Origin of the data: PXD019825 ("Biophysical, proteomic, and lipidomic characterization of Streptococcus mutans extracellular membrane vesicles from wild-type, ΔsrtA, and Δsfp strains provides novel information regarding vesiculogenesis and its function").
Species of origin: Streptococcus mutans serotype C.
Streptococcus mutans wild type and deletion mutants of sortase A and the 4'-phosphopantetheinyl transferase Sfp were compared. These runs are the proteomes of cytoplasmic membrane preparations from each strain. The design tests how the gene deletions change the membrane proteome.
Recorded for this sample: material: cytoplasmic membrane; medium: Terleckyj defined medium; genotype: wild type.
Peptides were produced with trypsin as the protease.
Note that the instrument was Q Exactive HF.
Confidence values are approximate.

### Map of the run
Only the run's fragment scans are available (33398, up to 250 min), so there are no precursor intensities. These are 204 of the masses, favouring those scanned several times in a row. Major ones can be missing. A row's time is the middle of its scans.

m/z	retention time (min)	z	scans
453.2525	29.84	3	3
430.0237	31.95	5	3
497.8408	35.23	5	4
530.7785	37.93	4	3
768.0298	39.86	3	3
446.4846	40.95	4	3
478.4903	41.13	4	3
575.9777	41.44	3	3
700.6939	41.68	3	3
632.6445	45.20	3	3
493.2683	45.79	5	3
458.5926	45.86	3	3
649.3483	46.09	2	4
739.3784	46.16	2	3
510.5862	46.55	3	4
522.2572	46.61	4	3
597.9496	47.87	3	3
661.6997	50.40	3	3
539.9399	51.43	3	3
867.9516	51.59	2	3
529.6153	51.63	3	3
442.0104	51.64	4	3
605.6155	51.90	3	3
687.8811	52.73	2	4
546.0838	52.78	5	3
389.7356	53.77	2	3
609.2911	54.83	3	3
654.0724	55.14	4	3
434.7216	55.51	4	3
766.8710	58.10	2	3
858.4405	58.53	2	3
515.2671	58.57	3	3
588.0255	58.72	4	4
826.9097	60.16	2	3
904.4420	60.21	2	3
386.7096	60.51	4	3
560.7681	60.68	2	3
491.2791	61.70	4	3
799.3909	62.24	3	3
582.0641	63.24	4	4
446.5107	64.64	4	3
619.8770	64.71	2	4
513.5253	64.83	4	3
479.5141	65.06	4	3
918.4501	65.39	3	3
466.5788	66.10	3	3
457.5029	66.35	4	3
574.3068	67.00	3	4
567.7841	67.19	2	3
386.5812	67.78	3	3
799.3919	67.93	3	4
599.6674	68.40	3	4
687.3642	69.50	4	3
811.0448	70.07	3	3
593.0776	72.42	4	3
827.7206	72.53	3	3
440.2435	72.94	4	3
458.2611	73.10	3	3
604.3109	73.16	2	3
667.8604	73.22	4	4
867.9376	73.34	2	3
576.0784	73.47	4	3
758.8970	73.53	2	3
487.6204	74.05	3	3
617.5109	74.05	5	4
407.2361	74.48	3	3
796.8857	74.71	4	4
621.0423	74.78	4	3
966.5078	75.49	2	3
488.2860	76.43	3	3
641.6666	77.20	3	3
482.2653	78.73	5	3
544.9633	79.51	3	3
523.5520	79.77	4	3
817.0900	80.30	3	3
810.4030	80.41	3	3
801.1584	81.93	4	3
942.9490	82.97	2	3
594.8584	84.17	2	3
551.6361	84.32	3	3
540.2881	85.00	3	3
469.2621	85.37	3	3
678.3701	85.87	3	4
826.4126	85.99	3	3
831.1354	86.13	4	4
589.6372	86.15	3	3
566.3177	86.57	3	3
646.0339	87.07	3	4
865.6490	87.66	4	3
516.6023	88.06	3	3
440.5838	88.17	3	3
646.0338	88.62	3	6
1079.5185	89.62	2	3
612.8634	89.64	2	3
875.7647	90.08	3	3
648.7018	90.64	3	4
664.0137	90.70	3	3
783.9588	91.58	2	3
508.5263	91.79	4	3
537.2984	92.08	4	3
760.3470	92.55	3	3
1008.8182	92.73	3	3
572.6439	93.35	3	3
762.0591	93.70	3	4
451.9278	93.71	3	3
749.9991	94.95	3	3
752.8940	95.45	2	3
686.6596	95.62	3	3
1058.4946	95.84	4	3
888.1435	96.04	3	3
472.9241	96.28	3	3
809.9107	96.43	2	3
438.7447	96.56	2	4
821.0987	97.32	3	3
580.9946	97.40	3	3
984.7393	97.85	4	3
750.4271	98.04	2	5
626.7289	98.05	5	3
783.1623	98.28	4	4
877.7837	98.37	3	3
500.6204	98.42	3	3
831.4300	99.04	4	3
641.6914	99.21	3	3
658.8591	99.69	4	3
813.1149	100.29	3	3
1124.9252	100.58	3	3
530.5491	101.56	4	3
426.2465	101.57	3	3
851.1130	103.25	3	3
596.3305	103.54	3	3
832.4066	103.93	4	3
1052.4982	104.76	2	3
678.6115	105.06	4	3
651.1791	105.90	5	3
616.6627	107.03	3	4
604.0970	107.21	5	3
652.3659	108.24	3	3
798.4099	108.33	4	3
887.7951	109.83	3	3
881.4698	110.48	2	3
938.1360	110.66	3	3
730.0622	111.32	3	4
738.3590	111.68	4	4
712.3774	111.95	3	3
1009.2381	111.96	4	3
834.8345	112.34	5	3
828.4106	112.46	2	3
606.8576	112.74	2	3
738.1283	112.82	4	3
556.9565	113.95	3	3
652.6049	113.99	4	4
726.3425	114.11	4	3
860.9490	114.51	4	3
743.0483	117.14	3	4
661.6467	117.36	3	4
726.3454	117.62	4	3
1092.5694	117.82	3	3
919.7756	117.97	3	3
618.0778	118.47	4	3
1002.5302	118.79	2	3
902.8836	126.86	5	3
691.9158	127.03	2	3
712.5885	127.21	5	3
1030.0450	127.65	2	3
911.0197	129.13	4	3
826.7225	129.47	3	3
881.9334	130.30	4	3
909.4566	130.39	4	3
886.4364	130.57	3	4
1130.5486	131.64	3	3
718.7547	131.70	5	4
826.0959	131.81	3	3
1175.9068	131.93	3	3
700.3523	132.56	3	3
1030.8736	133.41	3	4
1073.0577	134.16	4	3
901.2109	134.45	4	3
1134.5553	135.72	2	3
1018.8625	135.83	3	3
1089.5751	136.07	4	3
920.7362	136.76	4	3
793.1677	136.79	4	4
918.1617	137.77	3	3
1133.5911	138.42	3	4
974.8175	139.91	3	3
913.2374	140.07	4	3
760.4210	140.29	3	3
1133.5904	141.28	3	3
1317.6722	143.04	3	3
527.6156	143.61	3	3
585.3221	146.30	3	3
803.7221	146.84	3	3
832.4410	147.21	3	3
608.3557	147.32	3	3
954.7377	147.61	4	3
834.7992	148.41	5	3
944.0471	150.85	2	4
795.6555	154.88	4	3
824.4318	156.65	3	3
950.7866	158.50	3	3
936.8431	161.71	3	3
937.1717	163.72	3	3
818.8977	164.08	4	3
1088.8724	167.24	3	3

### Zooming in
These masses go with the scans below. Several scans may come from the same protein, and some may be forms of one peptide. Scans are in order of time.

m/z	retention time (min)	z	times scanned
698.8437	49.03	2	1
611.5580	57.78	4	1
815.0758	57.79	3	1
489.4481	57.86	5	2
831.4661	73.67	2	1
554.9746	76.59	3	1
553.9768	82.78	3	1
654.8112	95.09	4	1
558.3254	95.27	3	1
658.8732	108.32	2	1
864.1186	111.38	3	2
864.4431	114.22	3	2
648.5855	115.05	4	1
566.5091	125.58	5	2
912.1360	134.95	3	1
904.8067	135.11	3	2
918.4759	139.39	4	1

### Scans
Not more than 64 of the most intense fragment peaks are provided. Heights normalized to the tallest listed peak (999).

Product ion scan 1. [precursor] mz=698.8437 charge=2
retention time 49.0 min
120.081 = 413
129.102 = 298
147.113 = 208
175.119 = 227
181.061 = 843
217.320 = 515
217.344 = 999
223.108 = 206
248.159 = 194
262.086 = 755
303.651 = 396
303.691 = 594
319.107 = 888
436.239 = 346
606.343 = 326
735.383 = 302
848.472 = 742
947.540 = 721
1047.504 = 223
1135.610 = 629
Ions assigned: b3 (319.107), b2 (262.086), y8 (848.472), y9 (947.540), y11 (1135.610), y4 (436.239), y6 (606.343), y7 (735.383), y1-H2O (129.102), y1 (147.113), y2 (248.159)
Match: NM(ox)GMVIEGISTTK
Confidence in the match: very high

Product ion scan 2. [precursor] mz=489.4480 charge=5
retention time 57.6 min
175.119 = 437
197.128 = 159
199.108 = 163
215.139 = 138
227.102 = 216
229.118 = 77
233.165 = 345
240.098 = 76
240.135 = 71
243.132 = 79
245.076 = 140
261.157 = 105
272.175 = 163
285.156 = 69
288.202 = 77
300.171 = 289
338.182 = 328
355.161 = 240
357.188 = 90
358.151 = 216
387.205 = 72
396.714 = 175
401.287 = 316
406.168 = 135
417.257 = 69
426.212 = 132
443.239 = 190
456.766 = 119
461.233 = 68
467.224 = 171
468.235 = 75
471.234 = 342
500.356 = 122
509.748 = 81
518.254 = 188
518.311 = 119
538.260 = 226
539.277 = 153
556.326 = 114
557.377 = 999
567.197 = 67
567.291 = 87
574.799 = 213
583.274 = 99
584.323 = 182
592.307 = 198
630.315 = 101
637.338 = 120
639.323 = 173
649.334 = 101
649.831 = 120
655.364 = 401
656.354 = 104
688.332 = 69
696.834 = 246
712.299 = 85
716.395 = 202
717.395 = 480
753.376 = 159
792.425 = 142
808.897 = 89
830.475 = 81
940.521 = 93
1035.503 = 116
Ions assigned: y1 (175.119), y5 (655.364), b4 (471.234), b2 (300.171), y11^2 (696.834), PEQ internal (355.161), WGN internal (358.151), y9^2 (574.799), a4 (443.239), y8^2 (518.254), b5 (584.323), y6^2 (396.714), y10^2 (639.323), a2 (272.175), y12^2 (753.376), y6 (792.425), y8 (1035.503), a5 (556.326), y10-H2O^2 (630.315), PEQLD internal (583.274), b3 (357.188), y13-NH3^2 (808.897), b5-NH3 (567.291), y8-NH3^2 (509.748), y3 (417.257), GNI internal (285.156), y7^2 (461.233)
Match: IWGNIPEQLDEINEHHTNKR
Confidence in the match: very high

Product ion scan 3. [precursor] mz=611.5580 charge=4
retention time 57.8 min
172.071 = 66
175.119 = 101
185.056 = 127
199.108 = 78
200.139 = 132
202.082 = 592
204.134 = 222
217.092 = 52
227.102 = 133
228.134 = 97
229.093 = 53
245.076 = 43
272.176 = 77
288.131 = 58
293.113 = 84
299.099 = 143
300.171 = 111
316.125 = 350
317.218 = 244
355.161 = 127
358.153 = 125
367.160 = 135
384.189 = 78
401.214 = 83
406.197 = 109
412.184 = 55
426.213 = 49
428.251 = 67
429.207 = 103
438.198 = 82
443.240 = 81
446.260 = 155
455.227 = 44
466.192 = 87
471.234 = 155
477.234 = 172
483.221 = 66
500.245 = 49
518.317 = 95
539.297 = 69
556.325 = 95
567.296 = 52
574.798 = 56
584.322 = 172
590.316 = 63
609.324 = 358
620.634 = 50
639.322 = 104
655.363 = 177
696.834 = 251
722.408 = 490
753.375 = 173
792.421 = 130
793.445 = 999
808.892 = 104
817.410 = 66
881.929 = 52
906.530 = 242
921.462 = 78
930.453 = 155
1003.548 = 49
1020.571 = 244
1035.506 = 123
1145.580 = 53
Same neutral mass as scan 2, at another charge and at about the same time. The peaks in common include scan 2's y1, y5, y6, y8, y9^2, y10^2, y11^2 and y12^2.
Ions assigned: y11^2 (696.834), y5 (655.363), y12^2 (753.375), b5 (584.322), b4 (471.234), y15^2 (930.453), y6 (792.421), PEQ internal (355.161), WGN internal (358.153), y8 (1035.506), b2 (300.171), y13-NH3^2 (808.892), y10^2 (639.322), y1 (175.119), a5 (556.325), a4 (443.240), y7 (921.462), a2 (272.176), y13^2 (817.410), y9^2 (574.798), b5-NH3 (567.296), y14^2 (881.929), y15^3 (620.634)
Match: IWGNIPEQLDEINEHHTNKR
Confidence in the match: very high
Further peaks fit a co-eluting peptide: SNNLALYEIGK (2+, m/z 611.33): b2 (202.082), y2 (204.134), b3 (316.125), y3 (317.218), b4 (429.207), y4 (446.260), b5 (500.245), y5 (609.324), y6 (722.408), y7 (793.445), y8 (906.530), y9 (1020.571)

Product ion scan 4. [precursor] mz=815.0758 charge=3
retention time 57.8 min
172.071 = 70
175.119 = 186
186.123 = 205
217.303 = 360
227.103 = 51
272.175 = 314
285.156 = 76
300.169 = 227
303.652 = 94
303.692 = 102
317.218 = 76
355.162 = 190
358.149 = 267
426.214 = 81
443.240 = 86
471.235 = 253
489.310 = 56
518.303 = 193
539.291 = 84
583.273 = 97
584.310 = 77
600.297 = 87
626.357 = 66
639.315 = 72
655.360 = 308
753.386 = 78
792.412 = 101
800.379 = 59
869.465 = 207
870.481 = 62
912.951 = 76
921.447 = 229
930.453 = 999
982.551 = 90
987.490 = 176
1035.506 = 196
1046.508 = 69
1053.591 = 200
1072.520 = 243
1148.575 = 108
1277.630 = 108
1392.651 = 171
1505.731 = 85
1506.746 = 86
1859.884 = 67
The same neutral mass as scan 2, at another charge and at about the same time. The peaks in common include scan 2's b4, b5, y1, y5, y6, y8, y10^2 and y12^2.
Ions assigned: y15^2 (930.453), a2 (272.175), y5 (655.360), WGN internal (358.149), b4 (471.235), y18^2 (1072.520), y7 (921.447), b2 (300.169), y8 (1035.506), y4 (518.303), y1 (175.119), y11 (1392.651), y9 (1148.575), y10 (1277.630), y6 (792.412), PEQLD internal (583.273), y12 13C (1506.746), a4 (443.240), y12 (1505.731), y12^2 (753.386), b5 (584.310), GNI internal (285.156), y10^2 (639.315), GN internal (172.071), y15 (1859.884), PE internal (227.103)
Match: IWGNIPEQLDEINEHHTNKR
Confidence in the match: very high

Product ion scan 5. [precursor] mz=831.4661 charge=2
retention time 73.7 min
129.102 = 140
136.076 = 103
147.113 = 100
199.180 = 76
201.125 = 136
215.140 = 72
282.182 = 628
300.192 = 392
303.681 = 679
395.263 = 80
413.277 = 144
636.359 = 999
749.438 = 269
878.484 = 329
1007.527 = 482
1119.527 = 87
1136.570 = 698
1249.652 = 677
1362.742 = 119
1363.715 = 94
Ions assigned: y5 (636.359), y9 (1136.570), y10 (1249.652), b3-H2O (282.182), y8 (1007.527), b3 (300.192), y7 (878.484), y6 (749.438), b4 (413.277), b2 (201.125), y11 (1362.742), b4-H2O (395.263)
Match: LSVILEEEIPNHLR
Confidence in the match: very high

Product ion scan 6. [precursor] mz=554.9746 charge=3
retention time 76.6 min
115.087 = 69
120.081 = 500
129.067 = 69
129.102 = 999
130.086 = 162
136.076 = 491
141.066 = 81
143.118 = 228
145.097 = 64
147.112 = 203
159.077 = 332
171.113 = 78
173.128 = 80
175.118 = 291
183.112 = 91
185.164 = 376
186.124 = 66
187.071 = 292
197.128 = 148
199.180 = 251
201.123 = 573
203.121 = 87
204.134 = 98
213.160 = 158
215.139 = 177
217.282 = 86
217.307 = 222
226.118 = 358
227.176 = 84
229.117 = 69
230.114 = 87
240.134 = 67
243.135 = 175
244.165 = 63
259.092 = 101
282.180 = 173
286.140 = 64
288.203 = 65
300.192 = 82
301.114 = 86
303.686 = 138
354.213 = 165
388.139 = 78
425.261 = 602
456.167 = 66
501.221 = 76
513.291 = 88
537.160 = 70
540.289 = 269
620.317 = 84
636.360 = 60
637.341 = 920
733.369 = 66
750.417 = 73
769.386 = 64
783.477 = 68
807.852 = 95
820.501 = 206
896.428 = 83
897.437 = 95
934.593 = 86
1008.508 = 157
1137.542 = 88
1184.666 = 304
Compared with scan 5, the neutral mass is about 0.98 Da heavier. The peaks in common include that scan's b2 and b3. Shifted by that mass: that scan's y5 to 637.341, y6 to 750.417, y8 to 1008.508, y9 to 1137.542.
Ions assigned: y5 (637.341), y3 (425.261), b2 (201.123), y1 (175.118), y4 (540.289), b3-H2O (282.180), y8 (1008.508), b2-H2O (183.112), y9 (1137.542), y5-NH3 (620.317), b3 (300.192), a2 (173.128), LEEE internal (501.221), y6 (750.417), y2 (288.203)
Match: LSVILEEEIPN(deam)HLR
Confidence in the match: very high

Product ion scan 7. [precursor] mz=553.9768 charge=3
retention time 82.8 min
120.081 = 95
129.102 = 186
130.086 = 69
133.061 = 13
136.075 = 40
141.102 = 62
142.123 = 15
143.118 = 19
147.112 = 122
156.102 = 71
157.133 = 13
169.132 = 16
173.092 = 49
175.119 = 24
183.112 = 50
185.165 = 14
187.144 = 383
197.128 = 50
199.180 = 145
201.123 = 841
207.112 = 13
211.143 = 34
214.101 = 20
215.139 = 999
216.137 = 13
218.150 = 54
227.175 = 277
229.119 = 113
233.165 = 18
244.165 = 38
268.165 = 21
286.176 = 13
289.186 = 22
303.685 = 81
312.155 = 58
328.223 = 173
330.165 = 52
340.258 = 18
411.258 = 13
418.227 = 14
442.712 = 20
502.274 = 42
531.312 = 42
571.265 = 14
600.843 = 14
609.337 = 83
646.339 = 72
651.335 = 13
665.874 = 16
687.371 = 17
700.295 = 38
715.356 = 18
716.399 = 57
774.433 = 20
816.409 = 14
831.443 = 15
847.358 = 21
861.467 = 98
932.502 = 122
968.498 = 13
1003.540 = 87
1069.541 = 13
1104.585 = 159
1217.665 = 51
Ions assigned: IT internal (215.139), a2 (201.123), IT-CO internal (187.144), LI internal (227.175), y1-H2O (129.102), ITL internal (328.223), y11 (1104.585), LI-CO internal (199.180), y9 (932.502), y1 (147.112), b2 (229.119), y8 (861.467), y10 (1003.540), y12^2 (609.337), y6 (646.339), y1-NH3 (130.086), b3-H2O (312.155), y14^2 (716.399), y2 (218.150), b3 (330.165), y12 (1217.665), IT-H2O internal (197.128), TA internal (173.092), y10^2 (502.274), y5 (531.312), y3 (289.186), ITA-H2O internal (268.165), y7 (774.433), y13^2 (665.874), y4 (418.227), ITA internal (286.176)
Match: DITLITAASKDLEAAK
Confidence in the match: very high

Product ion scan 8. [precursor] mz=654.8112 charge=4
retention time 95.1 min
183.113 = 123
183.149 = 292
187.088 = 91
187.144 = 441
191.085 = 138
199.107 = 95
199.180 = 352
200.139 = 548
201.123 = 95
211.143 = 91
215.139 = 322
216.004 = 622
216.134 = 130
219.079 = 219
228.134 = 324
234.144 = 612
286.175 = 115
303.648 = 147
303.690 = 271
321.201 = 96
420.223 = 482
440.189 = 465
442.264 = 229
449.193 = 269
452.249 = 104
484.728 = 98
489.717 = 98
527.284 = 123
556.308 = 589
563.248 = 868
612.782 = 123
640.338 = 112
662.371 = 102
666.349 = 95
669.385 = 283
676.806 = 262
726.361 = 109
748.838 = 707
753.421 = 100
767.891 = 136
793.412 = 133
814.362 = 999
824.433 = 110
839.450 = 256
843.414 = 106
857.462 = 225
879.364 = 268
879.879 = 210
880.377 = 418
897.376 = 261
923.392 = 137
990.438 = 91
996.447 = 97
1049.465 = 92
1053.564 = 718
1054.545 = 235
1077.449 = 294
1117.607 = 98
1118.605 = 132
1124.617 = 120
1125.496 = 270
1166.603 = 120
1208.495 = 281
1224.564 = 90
Ions assigned: y13^2 (814.362), y12^2 (748.838), y2 (234.144), b5 (556.308), a2 (200.139), y3 (420.223), y14^2 13C (880.377), b2 (228.134), b6 (669.385), b8-H2O (839.450), IKEA internal (442.264), b8 (857.462), y14^2 (879.879), y15^2 (923.392), y2-H2O (216.134), AIT internal (286.175), b7-NH3 (753.421)
Match: NIKEAITSMMSNEFRAENEWSK isolated at M+1
Confidence in the match: high

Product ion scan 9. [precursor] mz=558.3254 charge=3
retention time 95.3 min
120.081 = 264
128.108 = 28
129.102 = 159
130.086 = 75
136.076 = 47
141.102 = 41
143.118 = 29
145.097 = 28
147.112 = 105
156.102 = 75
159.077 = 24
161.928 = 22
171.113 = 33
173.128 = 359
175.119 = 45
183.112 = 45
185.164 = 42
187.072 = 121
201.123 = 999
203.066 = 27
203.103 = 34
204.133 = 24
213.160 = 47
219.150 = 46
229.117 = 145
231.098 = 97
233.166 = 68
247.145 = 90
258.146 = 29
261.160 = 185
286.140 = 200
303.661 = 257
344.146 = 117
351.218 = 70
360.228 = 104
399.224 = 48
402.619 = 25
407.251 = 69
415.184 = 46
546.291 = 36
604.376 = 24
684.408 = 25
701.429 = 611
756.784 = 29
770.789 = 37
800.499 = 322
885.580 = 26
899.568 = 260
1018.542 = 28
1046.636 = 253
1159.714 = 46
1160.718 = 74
Ions assigned: a2 (201.123), y6 (701.429), y7 (800.499), imm F (120.081), y8 (899.568), y9 (1046.636), DAV internal (286.140), LF internal (261.160), b2 (229.117), DA internal (187.072), b3 (344.146), VLF internal (360.228), FV internal (247.145), y6^2 (351.218), LF-CO internal (233.166), IDAV internal (399.224), VL internal (213.160), y10 (1159.714), FV-CO internal (219.150), b4 (415.184), y1 (175.119), VL-CO internal (185.164), AV internal (171.113), AV-CO internal (143.118), y6-NH3 (684.408), DA-CO internal (159.077), y5 (604.376)
Match: DIDAVLFVVPTKVTR
Confidence in the match: very high

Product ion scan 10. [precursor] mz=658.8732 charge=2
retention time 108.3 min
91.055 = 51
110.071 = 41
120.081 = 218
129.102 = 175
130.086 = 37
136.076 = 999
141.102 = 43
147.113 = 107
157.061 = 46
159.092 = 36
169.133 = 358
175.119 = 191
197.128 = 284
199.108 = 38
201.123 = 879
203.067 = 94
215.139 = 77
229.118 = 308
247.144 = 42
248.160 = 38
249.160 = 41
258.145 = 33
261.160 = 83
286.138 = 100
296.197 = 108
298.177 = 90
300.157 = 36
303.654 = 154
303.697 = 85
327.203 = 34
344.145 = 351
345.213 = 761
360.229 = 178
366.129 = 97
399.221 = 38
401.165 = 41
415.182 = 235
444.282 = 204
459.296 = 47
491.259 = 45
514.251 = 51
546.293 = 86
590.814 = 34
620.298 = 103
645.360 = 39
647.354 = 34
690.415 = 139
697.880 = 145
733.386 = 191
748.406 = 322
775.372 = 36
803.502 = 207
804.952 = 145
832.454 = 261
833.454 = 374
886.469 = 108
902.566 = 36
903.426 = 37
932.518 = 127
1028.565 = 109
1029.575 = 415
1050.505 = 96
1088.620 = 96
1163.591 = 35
Compared with scan 9, the neutral mass is about 356.22 Da lighter. The peaks in common include that scan's b2, b3 and b4. Moved by the same mass: that scan's y5 to 248.160 (y2 here), y6 to 345.213 (y3 here), y7 to 444.282 (y4 here), y9 to 690.415 (y6 here), y10 to 803.502 (y7 here).
Ions assigned: a2 (201.123), y3 (345.213), b3 (344.145), b2 (229.118), b4 (415.182), imm F (120.081), y7 (803.502), y4 (444.282), VLF internal (360.229), y1-H2O (129.102), y6 (690.415), VVP internal (296.197), y1 (147.113), DAV internal (286.138), VPT internal (298.177), b5 (514.251), VLFV internal (459.296), y2 (248.160), IDAV internal (399.221), y1-NH3 (130.086), y8 (902.566), IDA internal (300.157), y3-H2O (327.203)
Match: DIDAVLFVVPTK
Confidence in the match: high

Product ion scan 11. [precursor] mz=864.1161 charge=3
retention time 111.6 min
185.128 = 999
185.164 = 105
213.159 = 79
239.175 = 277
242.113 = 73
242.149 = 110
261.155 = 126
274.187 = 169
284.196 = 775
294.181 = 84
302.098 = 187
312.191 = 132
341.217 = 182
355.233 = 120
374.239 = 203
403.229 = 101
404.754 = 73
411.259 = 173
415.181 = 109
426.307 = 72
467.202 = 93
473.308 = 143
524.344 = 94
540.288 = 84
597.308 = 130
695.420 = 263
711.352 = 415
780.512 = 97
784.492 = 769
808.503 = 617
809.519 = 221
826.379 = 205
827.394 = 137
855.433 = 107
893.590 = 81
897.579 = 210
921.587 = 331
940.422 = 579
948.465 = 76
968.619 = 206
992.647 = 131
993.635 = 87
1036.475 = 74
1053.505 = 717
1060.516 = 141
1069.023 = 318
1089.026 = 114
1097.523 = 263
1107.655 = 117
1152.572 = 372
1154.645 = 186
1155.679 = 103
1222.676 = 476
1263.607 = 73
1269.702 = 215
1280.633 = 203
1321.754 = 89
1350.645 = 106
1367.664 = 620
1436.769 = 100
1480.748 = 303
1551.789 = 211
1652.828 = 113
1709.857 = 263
Ions assigned: b2 (185.128), b3 (284.196), y9 (1053.505), y12 (1367.664), y8 (940.422), y6 (711.352), y10 (1152.572), y20^2 (1069.023), y13 (1480.748), y16 (1709.857), y21^2 (1097.523), y14 (1551.789), y7 (826.379), y11 (1280.633), QVL internal (341.217), y2 (274.187), y20-NH3^2 (1060.516), y5 (597.308), y21-NH3^2 (1089.026), y15 (1652.828), y16^2 (855.433), y12-NH3 (1350.645), VL-CO internal (185.164), y3 (403.229), y4 (540.288), VL internal (213.159), y17^2 (948.465), y9-NH3 (1036.475), PGS internal (242.113), y11-NH3 (1263.607)
Match: IAVLGPGSWGTALSQVLNDNGHEVR
Confidence in the match: very high
Further peaks fit a co-eluting peptide: TNRPLLIIADDVDGEALPTLVLNK (3+, m/z 864.15): y2 (261.155), y3 (374.239), y4 (473.308), b6 (695.420), y7 (784.492), b7 (808.503), y8 (897.579), b8 (921.587), y9 (968.619), b10 (1107.655), b11 (1222.676), y12 (1269.702), b13 (1436.769)

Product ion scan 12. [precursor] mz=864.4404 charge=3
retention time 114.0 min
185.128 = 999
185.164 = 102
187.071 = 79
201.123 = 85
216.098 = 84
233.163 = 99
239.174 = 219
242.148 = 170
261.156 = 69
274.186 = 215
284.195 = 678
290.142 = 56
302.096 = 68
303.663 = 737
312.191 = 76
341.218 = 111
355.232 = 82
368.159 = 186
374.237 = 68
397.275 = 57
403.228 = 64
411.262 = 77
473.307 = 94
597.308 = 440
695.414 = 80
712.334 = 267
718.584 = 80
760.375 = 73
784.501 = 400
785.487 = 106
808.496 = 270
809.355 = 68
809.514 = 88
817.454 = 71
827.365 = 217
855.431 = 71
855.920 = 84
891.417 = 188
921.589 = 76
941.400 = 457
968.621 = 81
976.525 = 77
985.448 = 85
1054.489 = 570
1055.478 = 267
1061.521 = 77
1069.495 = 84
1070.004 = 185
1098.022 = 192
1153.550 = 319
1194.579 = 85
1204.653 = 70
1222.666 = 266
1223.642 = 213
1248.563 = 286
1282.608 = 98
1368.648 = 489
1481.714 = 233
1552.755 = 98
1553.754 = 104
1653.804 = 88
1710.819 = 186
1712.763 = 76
Against scan 11, the neutral mass is about 0.97 Da heavier. The peaks in common include scan 11's b2, b3, y2, y3 and y5. Moved by the same mass: that scan's y6 to 712.334, y7 to 827.365, y8 to 941.400, y9 to 1054.489, y10 to 1153.550.
Ions assigned: b2 (185.128), b3 (284.195), y9 (1054.489), y12 (1368.648), y8 (941.400), y5 (597.308), y10 (1153.550), y6 (712.334), y13 (1481.714), y7 (827.365), y2 (274.186), y21^2 (1098.022), y16 (1710.819), y20^2 13C (1070.004), QVL internal (341.218), y14 13C (1553.754), y14 (1552.755), y15 (1653.804), LS internal (201.123), SQ internal (216.098), y20^2 (1069.495), y16^2 (855.920), b8 (695.414), y7-H2O (809.355), y3 (403.228), b4 (397.275)
Match: IAVLGPGSWGTALSQVLNDN(deam)GHEVR
Confidence in the match: very high

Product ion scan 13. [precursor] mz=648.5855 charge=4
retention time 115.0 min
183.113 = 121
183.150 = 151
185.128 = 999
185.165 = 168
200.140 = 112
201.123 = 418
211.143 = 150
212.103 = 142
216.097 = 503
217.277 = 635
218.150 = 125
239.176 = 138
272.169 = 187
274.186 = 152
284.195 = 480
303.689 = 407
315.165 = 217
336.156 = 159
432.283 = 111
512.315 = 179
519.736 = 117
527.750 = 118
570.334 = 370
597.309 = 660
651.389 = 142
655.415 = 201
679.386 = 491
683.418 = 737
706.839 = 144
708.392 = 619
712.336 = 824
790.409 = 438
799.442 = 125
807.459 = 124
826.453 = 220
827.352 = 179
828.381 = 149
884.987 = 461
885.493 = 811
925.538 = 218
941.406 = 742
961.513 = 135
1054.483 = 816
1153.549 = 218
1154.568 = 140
The same neutral mass as scan 12, at another charge. Recurring here: scan 12's b3, y2, y5, y6, y7, y8, y9 and y10.
Ions assigned: b2 (185.128), y6 (712.336), y9 (1054.483), y8 (941.406), y5 (597.309), b3 (284.195), y10 (1153.549), SQV internal (315.165), y7 (827.352), y2 (274.186), GPG internal (212.103), y22^2 (1154.568), y9^2 (527.750)
Match: IAVLGPGSWGTALSQVLNDN(deam)GHEVR
Confidence in the match: high

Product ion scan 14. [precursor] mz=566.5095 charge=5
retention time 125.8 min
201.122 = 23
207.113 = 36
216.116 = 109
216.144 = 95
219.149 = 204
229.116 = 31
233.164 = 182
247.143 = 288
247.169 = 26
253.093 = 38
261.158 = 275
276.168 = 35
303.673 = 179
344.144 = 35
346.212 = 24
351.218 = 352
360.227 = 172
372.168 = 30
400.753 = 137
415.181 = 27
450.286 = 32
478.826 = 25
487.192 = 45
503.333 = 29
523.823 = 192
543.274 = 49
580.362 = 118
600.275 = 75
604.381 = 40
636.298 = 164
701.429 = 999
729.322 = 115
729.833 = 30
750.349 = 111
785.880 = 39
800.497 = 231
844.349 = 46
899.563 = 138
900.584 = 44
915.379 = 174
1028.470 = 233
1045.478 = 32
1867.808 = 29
Compared with scan 9, this peptide measures about 1155.56 Da heavier. The peaks in common include that scan's y5, y6, y6^2, y7 and y8.
Ions assigned: y6 (701.429), y6^2 (351.218), FV internal (247.143), LF internal (261.158), b9 (1028.470), y7 (800.497), FV-CO internal (219.149), y9^2 (523.823), LF-CO internal (233.164), b8 (915.379), VLF internal (360.227), b11^2 (636.298), y8 (899.563), y7^2 (400.753), y10^2 (580.362), b6 (729.322), b13^2 (750.349), b5 (600.275), b7 (844.349), b4 (487.192), y5 (604.381), b14^2 (785.880), HD internal (253.093), a2 (207.113), y2 (276.168), DID internal (344.144), y8^2 (450.286), DL internal (229.116), b3 (372.168), y4 (503.333), DIDA internal (415.181), FVV internal (346.212), VT internal (201.122)
Match: AYHDLEDALKDIDAVLFVVPTKVTR
Confidence in the match: very high

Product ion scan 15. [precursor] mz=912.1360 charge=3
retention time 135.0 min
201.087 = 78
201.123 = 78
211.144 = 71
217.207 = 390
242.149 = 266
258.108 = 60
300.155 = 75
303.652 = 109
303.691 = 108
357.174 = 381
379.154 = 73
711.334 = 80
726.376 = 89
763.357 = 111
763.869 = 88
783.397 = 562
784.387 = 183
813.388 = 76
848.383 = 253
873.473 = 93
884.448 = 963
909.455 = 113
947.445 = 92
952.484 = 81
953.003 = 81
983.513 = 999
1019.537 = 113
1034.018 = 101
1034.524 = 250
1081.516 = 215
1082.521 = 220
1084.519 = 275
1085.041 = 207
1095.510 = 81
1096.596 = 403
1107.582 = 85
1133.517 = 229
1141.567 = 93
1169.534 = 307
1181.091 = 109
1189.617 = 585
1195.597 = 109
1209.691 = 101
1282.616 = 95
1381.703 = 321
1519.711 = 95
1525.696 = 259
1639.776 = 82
Ions assigned: y9 (983.513), y8 (884.448), y23^2 (1189.617), y7 (783.397), y10 (1096.596), b4 (357.174), b3 (242.149), b16 (1525.696), y23-NH3^2 (1181.091), y11 (1209.691), y20^2 (1034.018), y6 (726.376), y19^2 (952.484), LS internal (201.123), PL internal (211.144)
Match: LGADPLTYSGLSGVGDLIVTGTSIYSR + a sodium ion in place of a proton (+21.982 Da) (site open)
Confidence in the match: low

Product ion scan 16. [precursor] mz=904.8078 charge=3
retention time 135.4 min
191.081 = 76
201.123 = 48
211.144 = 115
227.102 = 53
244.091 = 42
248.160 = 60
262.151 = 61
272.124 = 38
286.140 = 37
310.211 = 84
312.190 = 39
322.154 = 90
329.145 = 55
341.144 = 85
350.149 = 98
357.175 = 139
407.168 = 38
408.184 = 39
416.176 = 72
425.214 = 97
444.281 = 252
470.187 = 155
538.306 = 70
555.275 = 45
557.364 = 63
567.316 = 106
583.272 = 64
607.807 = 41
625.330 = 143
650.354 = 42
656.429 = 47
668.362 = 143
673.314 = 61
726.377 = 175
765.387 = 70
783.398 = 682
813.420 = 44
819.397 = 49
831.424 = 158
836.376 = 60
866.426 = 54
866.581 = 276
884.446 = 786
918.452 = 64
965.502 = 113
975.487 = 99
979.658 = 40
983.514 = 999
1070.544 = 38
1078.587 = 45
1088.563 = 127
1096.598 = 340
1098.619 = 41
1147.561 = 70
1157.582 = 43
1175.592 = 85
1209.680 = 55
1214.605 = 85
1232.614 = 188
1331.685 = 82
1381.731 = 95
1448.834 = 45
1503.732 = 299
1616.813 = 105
Ions assigned: y9 (983.514), y8 (884.446), y7 (783.398), y10 (1096.598), b16 (1503.732), b13 (1232.614), y6 (726.377), b8 (831.424), b7 (668.362), y5 (625.330), b4 (357.175), b11 (1088.563), PL internal (211.144), y9-H2O (965.502), b6 (567.316), b17 (1616.813), y3 (425.214), y13 (1381.731), GADP internal (341.144), b12 (1175.592), b13-H2O (1214.605), b14 (1331.685), y7-H2O (765.387), b9 (918.452), y2 (262.151), y11 (1209.680), GVGD internal (329.145), LS internal (201.123), y10-H2O (1078.587), b8-H2O (813.420), b12-H2O (1157.582), GAD internal (244.091), b7-H2O (650.354), PLT internal (312.190), y3-NH3 (408.184), b11-H2O (1070.544), VGD internal (272.124), GDL internal (286.140)
Match: LGADPLTYSGLSGVGDLIVTGTSIYSR
Confidence in the match: very high

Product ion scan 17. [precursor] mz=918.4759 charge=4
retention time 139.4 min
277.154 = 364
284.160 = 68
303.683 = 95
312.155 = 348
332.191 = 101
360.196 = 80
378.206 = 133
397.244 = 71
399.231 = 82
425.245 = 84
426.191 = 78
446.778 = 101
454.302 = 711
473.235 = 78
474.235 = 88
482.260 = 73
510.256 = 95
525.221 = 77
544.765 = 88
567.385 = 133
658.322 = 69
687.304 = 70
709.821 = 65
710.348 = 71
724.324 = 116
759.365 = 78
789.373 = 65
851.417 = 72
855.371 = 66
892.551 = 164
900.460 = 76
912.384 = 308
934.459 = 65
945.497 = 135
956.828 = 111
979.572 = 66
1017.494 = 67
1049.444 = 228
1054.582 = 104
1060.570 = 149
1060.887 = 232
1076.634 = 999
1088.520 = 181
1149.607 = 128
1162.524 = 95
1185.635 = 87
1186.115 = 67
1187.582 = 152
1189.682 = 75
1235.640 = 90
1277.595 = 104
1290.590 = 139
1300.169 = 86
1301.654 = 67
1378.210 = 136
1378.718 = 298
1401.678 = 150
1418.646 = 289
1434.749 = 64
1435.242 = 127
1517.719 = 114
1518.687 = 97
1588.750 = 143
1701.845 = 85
Ions assigned: b2 (277.154), PDV internal (312.155), y9 (912.384), y29^2 13C (1378.718), y15 (1418.646), y10 (1049.444), y33^3 (1060.570), y17 (1588.750), y13 (1290.590), y29^2 (1378.210), b3 (378.206), y24^2 (1149.607), y30^2 13C (1435.242), y7 (724.324), y16 (1517.719), y30^3 (956.828), y3 (332.191), y11 (1162.524), y26^2 (1235.640), b4-H2O (474.235), y27^2 (1300.169), y18 (1701.845), b3-H2O (360.196), y16^2 (759.365), y10^2 (525.221), PDVIG internal (482.260), y18^2 (851.417), b6-NH3 (687.304), y8 (855.371), y15^2 (709.821), y30^2 (1434.749)
Match: LYTNPDVIGVETAGALKNIIAVGAGALHGMGYGDNAK
Confidence in the match: very high

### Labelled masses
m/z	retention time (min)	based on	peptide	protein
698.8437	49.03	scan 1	NM(ox)GMVIEGISTTK	gpsA
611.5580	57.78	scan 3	IWGNIPEQLDEINEHHTNKR	gpsA
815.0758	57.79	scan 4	IWGNIPEQLDEINEHHTNKR	gpsA
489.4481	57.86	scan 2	IWGNIPEQLDEINEHHTNKR	gpsA
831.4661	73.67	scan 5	LSVILEEEIPNHLR	gpsA
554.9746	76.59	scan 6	LSVILEEEIPN(deam)HLR	gpsA
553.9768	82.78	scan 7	DITLITAASKDLEAAK	gpsA
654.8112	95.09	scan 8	NIKEAITSMMSNEFRAENEWSK isolated at M+1	gpsA
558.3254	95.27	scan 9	DIDAVLFVVPTKVTR	gpsA
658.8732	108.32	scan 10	DIDAVLFVVPTK	gpsA
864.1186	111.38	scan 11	IAVLGPGSWGTALSQVLNDNGHEVR	gpsA
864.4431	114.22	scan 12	IAVLGPGSWGTALSQVLNDN(deam)GHEVR	gpsA
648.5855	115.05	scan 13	IAVLGPGSWGTALSQVLNDN(deam)GHEVR	gpsA
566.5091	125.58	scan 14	AYHDLEDALKDIDAVLFVVPTKVTR	gpsA
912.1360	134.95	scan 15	LGADPLTYSGLSGVGDLIVTGTSIYSR + a sodium ion in place of a proton (+21.982 Da) (site open) (only a guess)	gpsA, if the peptide is right
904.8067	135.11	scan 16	LGADPLTYSGLSGVGDLIVTGTSIYSR	gpsA
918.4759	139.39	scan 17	LYTNPDVIGVETAGALKNIIAVGAGALHGMGYGDNAK	gpsA

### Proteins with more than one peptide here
- Scans 1, 2, 3, 4, 5, 6, 7, 8, 9, 10, 11, 12, 13, 14, 16 and 17: 11 peptides of Glycerol-3-phosphate dehydrogenase [NAD(P)+] (gpsA, Q93D83). These scans cover residues 6-50, 63-87, 118-131, 150-165, 178-214, 232-258, 278-290 and 318-339 of its 339 residues. Scan 15 may belong here too.